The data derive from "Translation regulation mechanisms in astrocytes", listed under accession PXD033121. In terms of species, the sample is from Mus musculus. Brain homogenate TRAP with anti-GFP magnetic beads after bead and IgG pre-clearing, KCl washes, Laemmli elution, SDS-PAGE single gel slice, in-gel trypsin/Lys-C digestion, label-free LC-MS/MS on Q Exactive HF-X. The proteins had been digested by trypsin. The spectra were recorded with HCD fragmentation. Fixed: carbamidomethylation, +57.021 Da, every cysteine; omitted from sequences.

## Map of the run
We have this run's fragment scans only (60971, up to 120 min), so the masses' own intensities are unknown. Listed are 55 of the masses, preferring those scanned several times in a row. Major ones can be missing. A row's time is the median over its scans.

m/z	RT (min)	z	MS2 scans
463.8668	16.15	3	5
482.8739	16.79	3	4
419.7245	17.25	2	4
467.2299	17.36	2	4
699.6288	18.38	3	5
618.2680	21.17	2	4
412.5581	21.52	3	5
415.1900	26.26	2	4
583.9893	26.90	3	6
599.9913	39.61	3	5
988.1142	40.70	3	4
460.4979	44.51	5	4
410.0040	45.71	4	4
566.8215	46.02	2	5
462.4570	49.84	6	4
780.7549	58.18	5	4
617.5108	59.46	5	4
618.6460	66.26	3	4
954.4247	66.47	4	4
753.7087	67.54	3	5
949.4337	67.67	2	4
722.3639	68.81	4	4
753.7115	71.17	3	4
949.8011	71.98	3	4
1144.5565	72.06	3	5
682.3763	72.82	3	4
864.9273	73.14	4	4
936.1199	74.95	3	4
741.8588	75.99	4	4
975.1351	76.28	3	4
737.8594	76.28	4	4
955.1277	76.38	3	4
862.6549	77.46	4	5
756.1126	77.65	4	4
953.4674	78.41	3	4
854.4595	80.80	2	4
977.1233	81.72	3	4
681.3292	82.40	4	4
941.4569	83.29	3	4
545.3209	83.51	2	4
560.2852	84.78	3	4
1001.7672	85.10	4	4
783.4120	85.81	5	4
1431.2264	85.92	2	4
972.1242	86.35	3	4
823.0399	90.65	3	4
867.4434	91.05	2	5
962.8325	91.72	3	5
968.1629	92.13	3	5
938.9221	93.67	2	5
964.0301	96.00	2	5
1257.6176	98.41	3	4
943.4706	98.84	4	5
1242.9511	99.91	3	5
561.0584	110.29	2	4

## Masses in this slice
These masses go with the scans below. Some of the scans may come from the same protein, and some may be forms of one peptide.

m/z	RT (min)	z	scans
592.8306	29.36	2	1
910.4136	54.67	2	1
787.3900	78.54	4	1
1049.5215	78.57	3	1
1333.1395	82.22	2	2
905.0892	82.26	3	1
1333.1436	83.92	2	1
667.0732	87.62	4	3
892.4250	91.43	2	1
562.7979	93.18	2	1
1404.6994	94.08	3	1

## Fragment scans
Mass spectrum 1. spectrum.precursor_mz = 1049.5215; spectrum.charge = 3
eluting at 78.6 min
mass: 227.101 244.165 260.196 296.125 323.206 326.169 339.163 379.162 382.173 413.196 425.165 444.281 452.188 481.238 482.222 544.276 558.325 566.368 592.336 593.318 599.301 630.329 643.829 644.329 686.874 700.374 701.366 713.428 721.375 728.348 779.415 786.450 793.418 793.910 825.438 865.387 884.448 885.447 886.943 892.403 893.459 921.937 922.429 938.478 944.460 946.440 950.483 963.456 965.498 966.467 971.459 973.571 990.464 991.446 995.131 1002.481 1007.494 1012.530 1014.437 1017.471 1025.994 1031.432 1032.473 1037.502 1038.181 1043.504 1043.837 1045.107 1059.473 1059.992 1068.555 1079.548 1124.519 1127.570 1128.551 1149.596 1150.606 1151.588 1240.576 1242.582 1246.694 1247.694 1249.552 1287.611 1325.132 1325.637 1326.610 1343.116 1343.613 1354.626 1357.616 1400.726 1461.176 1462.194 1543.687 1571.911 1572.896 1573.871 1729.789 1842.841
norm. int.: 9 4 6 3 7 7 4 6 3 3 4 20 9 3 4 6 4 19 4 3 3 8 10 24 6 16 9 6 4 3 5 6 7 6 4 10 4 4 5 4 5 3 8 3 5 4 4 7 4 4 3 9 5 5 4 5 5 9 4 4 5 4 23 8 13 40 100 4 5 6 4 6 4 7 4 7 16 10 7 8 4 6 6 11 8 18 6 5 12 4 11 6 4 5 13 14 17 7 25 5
Ranked matches: {"QPSGKGLEWLAHIWWDDDKYYNP(+15.99)ALK": 0.75, "anything else": 0.25}
Fragment matches: 260.20 y2 | 296.13 b3-NH3 | 444.28 y4 | 481.24 b5-NH3 | 558.33 y5 | 643.83 b12-H2O^2+ | 644.33 b12-NH3^2+ | 700.37 b13-H2O^2+ | 721.38 y6 | 779.42 b8-H2O | 793.42 b14-H2O^2+ | 793.91 b14-NH3^2+ | 865.39 y13^2+ | 884.45 y7 | 885.45 y7 M+1 | 886.94 b15-NH3^2+ | 921.94 y14^2+ | 944.46 b16-NH3^2+ | 965.50 b9-H2O | 966.47 b9-NH3 | 990.46 y15^2+ | 1012.53 y8 | 1017.47 y16-NH3^2+ | 1025.99 y16^2+ | 1043.50 parent-H2O^3+ | 1043.84 parent-NH3^3+ | 1059.47 b18-NH3^2+ | 1079.55 b10-NH3 | 1127.57 y9 | 1149.60 b11-H2O | 1150.61 b11-NH3 | 1242.58 y10 | 1287.61 y20-H2O^2+ | 1325.13 y21^2+ | 1325.64 y21^2+ M+1 | 1343.12 b22-H2O^2+ | 1343.61 b22-NH3^2+ | 1357.62 y11 | 1400.73 b13-NH3 | 1543.69 y12 | 1729.79 y13 | 1842.84 y14

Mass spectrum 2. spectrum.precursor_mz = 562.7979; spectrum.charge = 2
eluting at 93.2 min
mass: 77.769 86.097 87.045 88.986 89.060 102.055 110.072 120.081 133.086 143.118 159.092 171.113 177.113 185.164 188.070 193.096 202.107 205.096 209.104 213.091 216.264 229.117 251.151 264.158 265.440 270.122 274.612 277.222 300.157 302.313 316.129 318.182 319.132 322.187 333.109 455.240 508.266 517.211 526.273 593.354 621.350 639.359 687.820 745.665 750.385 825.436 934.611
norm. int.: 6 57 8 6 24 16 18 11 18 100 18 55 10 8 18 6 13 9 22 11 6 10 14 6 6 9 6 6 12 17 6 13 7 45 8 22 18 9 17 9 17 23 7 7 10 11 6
Ranked matches: {"GLEWLAHIW": 0.99}
Fragment matches: 86.10 imm(L/I) | 102.06 imm(E) | 110.07 imm(H) | 143.12 a2 | 159.09 imm(W) | 171.11 b2 | 205.10 y1 | 209.10 internal AH | 251.15 internal HI | 300.16 b3 | 316.13 internal EW | 318.18 y2 | 322.19 internal LAH | 455.24 y3 | 508.27 y4-H2O | 526.27 y4 | 639.36 y5 | 825.44 y6

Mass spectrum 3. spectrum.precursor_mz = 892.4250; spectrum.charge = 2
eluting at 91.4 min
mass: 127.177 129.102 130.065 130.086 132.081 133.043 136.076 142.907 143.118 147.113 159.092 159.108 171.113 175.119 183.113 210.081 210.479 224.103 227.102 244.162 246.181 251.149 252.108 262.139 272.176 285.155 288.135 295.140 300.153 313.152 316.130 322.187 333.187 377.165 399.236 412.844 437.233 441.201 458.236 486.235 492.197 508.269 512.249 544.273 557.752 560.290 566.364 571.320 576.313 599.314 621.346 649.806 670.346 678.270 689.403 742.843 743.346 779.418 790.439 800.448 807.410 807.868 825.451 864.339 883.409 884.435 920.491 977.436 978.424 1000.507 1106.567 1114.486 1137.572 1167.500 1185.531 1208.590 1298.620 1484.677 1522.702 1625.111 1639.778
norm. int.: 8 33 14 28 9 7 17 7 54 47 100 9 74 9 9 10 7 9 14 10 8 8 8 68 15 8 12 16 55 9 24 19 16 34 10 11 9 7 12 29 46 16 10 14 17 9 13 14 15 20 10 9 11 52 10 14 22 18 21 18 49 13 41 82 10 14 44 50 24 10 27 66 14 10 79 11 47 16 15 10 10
Compared with scan 2, the neutral mass is about 659.25 Da heavier. Shared peaks include that scan's b2 and b3. Moved by the same mass: that scan's y1 to 864.34 (y6 here), y2 to 977.44 (y7 here), y3 to 1114.49 (y8 here), y4 to 1185.53 (y9 here), y5 to 1298.62 (y10 here).
Ranked matches: {"GLEWLAHIWWDDDK": 0.99}
Fragment matches: 129.10 y1-H2O | 130.09 y1-NH3 | 143.12 a2 | 147.11 y1 | 159.09 imm(W) | 171.11 b2 | 251.15 internal HI | 262.14 y2 | 288.14 internal EW-CO | 300.15 b3 | 316.13 internal EW | 322.19 internal LAH | 377.17 y3 | 458.24 a4 | 486.24 b4 | 492.20 y4 | 557.75 y8^2+ | 571.32 a5 | 599.31 b5 | 649.81 y10^2+ | 670.35 b6 | 678.27 y5 | 742.84 y11^2+ | 743.35 y11^2+ M+1 | 779.42 a7 | 807.41 b7 | 864.34 y6 | 883.41 parent-H2O^2+ | 920.49 b8 | 977.44 y7 | 1106.57 b9 | 1114.49 y8 | 1167.50 y9-H2O | 1185.53 y9 | 1298.62 y10 | 1484.68 y11 | 1522.70 b12

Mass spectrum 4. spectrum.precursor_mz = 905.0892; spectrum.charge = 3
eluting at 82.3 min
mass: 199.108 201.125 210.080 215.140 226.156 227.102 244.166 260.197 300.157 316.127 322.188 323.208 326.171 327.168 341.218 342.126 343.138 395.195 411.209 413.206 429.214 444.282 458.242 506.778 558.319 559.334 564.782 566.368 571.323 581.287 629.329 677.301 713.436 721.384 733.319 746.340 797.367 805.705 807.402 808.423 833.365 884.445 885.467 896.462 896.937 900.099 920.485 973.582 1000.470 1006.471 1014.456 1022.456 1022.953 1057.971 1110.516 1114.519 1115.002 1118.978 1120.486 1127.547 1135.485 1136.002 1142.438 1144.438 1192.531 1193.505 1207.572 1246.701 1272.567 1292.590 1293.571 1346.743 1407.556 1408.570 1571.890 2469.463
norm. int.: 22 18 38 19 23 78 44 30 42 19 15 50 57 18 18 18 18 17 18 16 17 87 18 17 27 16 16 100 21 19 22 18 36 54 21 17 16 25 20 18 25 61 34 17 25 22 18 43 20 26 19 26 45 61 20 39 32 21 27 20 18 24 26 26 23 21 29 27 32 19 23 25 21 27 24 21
Ranked matches: {"GLEWLAHIWWDDDKY(+79.97)YNPALK": 0.40, "GLEWLAHIWWDDDKYY(+79.97)NPALK": 0.40, "anything else": 0.20}
The doubt is over which residue is modified.
Fragment matches under the best match: 260.20 y2 | 300.16 b3 | 807.40 b7 | 920.49 b8 | 1022.46 y15^2+ | 1022.95 y15^2+ M+1 | 1057.97 y16^2+ | 1114.52 y17^2+ | 1207.57 y18^2+

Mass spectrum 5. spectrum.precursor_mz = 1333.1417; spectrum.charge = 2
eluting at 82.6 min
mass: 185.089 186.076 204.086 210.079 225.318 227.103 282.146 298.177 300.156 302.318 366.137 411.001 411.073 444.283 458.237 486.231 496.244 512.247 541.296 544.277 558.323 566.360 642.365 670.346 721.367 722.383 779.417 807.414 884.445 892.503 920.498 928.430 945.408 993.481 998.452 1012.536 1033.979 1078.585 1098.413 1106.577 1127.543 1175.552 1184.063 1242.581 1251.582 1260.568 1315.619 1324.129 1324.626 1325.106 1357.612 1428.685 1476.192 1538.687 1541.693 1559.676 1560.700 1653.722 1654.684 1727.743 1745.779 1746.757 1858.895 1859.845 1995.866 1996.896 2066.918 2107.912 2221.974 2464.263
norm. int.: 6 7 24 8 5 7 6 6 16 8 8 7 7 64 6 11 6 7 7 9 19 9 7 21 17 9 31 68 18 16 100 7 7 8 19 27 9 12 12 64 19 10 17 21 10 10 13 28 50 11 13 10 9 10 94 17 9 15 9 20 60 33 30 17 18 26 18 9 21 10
Ranked matches: none found

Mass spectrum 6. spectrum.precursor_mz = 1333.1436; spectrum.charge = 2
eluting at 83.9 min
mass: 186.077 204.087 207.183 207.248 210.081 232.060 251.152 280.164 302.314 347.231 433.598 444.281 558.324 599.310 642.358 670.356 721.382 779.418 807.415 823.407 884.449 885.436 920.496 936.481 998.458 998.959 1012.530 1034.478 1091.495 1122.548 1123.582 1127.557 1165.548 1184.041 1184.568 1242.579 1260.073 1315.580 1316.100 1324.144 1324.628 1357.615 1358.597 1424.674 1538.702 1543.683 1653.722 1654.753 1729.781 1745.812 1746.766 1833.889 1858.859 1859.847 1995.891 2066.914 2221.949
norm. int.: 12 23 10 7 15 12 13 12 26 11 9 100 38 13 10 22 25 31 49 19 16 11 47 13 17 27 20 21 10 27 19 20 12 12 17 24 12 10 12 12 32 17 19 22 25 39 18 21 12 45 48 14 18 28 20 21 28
Ranked matches: unknown

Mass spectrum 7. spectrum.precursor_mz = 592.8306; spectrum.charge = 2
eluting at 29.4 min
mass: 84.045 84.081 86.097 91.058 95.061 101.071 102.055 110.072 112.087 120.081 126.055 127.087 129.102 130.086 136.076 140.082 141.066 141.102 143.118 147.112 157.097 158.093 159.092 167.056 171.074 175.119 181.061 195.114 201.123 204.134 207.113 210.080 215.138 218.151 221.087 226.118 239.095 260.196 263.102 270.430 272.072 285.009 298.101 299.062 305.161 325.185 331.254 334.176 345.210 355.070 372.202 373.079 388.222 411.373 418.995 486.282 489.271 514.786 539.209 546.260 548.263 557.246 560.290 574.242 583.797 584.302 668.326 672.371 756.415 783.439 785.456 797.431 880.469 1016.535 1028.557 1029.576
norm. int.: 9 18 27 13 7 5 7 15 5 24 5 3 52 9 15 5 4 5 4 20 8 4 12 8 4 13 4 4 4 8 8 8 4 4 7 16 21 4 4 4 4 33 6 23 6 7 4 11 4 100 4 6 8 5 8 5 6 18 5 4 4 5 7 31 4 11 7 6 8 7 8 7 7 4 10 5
Ranked matches: {"GVGWIRQPSGK": 0.99}
Fragment matches: 84.05 imm(Q-NH3) | 84.08 imm(K-NH3) | 86.10 imm(L/I) | 101.07 imm(Q) | 112.09 imm(R-NH3) | 129.10 a2 | 130.09 y1-NH3 | 147.11 y1 | 157.10 b2 | 159.09 imm(W) | 204.13 y2 | 388.22 y4 | 486.28 y8^2+ | 514.79 y9^2+ | 672.37 y6 | 785.46 y7 | 797.43 b7 | 1028.56 y9

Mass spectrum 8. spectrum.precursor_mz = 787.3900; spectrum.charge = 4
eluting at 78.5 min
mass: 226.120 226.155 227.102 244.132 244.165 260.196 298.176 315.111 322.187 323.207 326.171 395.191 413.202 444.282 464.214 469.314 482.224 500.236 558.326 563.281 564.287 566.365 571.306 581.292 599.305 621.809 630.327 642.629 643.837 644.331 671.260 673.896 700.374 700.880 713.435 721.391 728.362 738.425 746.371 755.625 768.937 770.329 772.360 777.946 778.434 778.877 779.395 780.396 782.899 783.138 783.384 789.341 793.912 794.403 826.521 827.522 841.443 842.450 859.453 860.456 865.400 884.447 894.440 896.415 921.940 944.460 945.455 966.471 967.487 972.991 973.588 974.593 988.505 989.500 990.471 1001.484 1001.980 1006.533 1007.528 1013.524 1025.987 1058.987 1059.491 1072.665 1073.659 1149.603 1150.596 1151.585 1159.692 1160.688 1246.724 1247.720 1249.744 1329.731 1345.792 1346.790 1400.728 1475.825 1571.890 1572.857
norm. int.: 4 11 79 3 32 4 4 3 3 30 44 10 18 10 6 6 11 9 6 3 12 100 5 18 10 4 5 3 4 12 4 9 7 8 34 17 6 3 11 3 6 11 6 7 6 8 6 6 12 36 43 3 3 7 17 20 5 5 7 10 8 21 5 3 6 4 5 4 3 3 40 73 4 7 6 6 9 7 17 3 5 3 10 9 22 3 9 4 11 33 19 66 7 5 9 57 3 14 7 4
Ranked matches: {"QPSGKGLEWLAHIWWDDDKYYNP(+15.99)ALK": 0.75, "anything else": 0.25}
Fragment matches: 226.12 b2 | 260.20 y2 | 298.18 internal P(+15.99)AL | 322.19 internal LAH | 444.28 y4 | 558.33 y5 | 564.29 y9^2+ | 621.81 y10^2+ | 643.84 b12-H2O^2+ | 644.33 b12-NH3^2+ | 700.37 b13-H2O^2+ | 700.88 b13-NH3^2+ | 721.39 y6 | 772.36 y12^2+ | 779.40 b8-H2O | 780.40 b8-NH3 | 782.90 parent-H2O^4+ | 783.14 parent-NH3^4+ | 783.38 parent-NH3^4+ M+1 | 793.91 b14-NH3^2+ | 865.40 y13^2+ | 884.45 y7 | 921.94 y14^2+ | 944.46 b16-NH3^2+ | 966.47 b9-NH3 | 990.47 y15^2+ | 1001.48 b17-H2O^2+ | 1001.98 b17-NH3^2+ | 1025.99 y16^2+ | 1058.99 b18-H2O^2+ | 1059.49 b18-NH3^2+ | 1149.60 b11-H2O | 1150.60 b11-NH3 | 1400.73 b13-NH3

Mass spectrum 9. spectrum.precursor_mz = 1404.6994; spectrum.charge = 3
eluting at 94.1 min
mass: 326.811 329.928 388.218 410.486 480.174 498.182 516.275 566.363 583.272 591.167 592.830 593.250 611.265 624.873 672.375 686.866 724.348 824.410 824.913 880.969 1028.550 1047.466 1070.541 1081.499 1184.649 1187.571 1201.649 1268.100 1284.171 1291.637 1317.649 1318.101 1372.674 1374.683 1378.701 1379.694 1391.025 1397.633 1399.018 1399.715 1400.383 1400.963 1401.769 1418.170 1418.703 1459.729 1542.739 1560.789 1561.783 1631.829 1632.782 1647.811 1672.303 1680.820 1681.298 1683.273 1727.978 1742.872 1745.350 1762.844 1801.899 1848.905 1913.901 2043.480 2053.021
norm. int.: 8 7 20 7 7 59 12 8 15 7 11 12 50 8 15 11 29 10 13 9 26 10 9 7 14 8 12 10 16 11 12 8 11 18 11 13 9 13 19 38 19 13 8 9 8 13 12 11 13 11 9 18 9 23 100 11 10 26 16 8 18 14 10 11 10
Ranked matches: {"ESGPGILQ(+0.98)PSQTLSLTCSFSGFSLRTSGMGVGWIRQPSGK": 0.35, "ESGPGILQPSQ(+0.98)TLSLTCSFSGFSLRTSGMGVGWIRQPSGK": 0.25, "anything else": 0.40}
Fragment matches under the best match: 388.22 y4 | 516.28 y5 | 592.83 y11^2+ | 672.38 y6 | 686.87 y13^2+ | 1028.55 y9 | 1184.65 y11 | 1291.64 b13-H2O | 1317.65 b25-H2O^2+ | 1399.02 parent-NH3^3+ | 1459.73 y14 | 1560.79 y15 | 1561.78 y15 M+1 | 1848.91 b35^2+

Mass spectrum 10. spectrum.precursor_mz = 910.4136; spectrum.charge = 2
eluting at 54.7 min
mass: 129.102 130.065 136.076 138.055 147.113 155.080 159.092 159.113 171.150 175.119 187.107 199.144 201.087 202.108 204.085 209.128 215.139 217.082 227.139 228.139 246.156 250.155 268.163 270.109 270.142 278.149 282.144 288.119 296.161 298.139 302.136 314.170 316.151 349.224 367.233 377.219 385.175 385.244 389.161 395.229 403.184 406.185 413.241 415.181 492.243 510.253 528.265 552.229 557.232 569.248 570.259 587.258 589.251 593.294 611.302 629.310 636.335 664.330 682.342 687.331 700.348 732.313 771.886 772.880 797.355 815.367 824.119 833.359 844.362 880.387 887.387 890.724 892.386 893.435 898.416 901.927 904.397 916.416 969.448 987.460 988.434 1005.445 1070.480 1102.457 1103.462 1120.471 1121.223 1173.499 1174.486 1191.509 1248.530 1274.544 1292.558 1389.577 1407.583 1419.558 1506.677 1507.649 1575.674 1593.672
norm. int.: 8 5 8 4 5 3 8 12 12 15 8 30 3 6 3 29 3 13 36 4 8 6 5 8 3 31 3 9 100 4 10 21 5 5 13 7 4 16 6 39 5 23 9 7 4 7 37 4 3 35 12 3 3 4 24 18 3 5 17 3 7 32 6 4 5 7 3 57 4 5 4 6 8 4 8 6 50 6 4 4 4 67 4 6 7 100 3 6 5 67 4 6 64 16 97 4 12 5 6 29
Ranked matches: {"(+42.01)-IASVDTADTATYYCAR": 0.65, "anything else": 0.35}
Fragment matches: 136.08 imm(Y) | 159.11 internal SV-CO | 175.12 y1 | 187.11 internal SV | 199.14 a2 | 209.13 b2-H2O | 217.08 internal DT | 227.14 b2 | 246.16 y2 | 270.11 internal DTA-H2O | 288.12 internal DTA | 296.16 b3-H2O | 298.14 internal VDT-H2O | 302.14 internal SVD | 314.17 b3 | 316.15 internal VDT | 385.24 a4 | 389.16 y3-NH3 | 395.23 b4-H2O | 403.18 internal SVDT | 406.19 y3 | 413.24 b4 | 510.25 b5-H2O | 528.27 b5 | 552.23 y4-NH3 | 569.25 y4 | 587.26 y10-H2O^2+ | 611.30 b6-H2O | 629.31 b6 | 682.34 b7-H2O | 700.35 b7 | 732.31 y5 | 797.36 y14^2+ | 815.37 b8 | 833.36 y6 | 898.42 b9-H2O | 904.40 y7 | 916.42 b9 | 969.45 b10-H2O | 987.46 b10 | 1005.45 y8 | 1102.46 y9-H2O | 1103.46 y9-H2O M+1 | 1120.47 y9 | 1173.50 y10-H2O | 1174.49 y10-NH3 | 1191.51 y10 | 1274.54 y11-H2O | 1292.56 y11 | 1389.58 y12-H2O | 1407.58 y12 | 1575.67 y14-H2O | 1593.67 y14

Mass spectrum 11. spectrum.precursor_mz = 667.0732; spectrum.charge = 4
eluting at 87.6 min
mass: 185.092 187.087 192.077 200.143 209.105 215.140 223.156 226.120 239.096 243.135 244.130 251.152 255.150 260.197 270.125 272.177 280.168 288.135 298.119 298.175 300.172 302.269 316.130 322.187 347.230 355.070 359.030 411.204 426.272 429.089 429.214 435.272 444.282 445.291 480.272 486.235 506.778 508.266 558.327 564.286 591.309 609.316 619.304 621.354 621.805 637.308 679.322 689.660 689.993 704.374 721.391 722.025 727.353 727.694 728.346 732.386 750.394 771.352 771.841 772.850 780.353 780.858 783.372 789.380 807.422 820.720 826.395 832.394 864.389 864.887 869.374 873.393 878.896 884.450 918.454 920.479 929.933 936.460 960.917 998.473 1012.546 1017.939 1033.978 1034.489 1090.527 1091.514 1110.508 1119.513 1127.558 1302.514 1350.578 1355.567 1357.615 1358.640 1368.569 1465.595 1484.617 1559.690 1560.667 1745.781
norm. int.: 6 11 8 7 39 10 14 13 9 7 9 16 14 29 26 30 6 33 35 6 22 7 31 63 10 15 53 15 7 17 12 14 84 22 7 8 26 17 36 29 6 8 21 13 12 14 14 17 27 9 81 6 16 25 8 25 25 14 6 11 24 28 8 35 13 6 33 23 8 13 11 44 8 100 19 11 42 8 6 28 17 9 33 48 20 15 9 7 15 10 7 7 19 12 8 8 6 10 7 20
Compared with scan 3, the neutral mass is about 881.43 Da heavier. The peaks in common include that scan's b4 and b7. Shifted by that mass, divided by the ion's charge: scan 3's y5 to 1559.69 (y12 here), y6 to 1745.78 (y13 here), y8^2+ to 998.47 (y15^2+ here), y10^2+ to 1090.53 (y17^2+ here).
Ranked matches: {"GLEWLAHIWW(+31.99)DDDKYYNPALK": 0.75, "anything else": 0.25}
Fragment matches: 260.20 y2 | 322.19 internal LAH | 411.20 internal LEW-H2O | 429.21 internal LEW | 435.27 internal LAHI | 486.24 b4 | 508.27 internal WLAH | 689.66 y16^3+ | 689.99 y16^3+ M+1 | 727.35 y17^3+ | 727.69 y17^3+ M+1 | 771.35 y12-H2O^2+ | 771.84 y12-NH3^2+ | 780.35 y12^2+ | 780.86 y12^2+ M+1 | 789.38 y18^3+ | 807.42 b7 | 832.39 y19^3+ | 864.39 y13-H2O^2+ | 864.89 y13-NH3^2+ | 873.39 y13^2+ | 929.93 y14^2+ | 998.47 y15^2+ | 1033.98 y16^2+ | 1090.53 y17^2+ | 1559.69 y12 | 1745.78 y13

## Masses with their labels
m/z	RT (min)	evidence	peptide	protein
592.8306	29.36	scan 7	GVGWIRQPSGK	Fab4201 heavy chain (A0A0M3KL48)
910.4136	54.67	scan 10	(+42.01)-IASVDTADTATYYCAR (uncertain)	Fab4201 heavy chain (A0A0M3KL48), if the peptide is right
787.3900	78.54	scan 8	QPSGKGLEWLAHIWWDDDKYYNP(+15.99)ALK (uncertain)	a variant or close relative of Fab4201 heavy chain (A0A0M3KL48), if the peptide is right
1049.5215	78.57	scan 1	QPSGKGLEWLAHIWWDDDKYYNP(+15.99)ALK (uncertain)	a variant or close relative of Fab4201 heavy chain (A0A0M3KL48), if the peptide is right
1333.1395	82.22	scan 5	unassigned	-
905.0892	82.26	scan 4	GLEWLAHIWWDDDKY(+79.97)YNPALK (only a guess)	a variant or close relative of Fab4201 heavy chain (A0A0M3KL48), if the peptide is right
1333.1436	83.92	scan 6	unassigned	-
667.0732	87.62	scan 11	GLEWLAHIWW(+31.99)DDDKYYNPALK (uncertain)	a variant or close relative of Fab4201 heavy chain (A0A0M3KL48), if the peptide is right
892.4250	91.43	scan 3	GLEWLAHIWWDDDK	a variant or close relative of Fab4201 heavy chain (A0A0M3KL48)
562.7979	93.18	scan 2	GLEWLAHIW	Fab4201 heavy chain (A0A0M3KL48)
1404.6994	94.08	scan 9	ESGPGILQ(+0.98)PSQTLSLTCSFSGFSLRTSGMGVGWIRQPSGK (only a guess)	a variant or close relative of Fab4201 heavy chain (A0A0M3KL48), if the peptide is right

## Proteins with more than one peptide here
- Scans 2, 3 and 7: 3 peptides of Fab4201 heavy chain (A0A0M3KL48) or of its close relatives. Scans 1, 4, 8, 9, 10 and 11 may belong here too.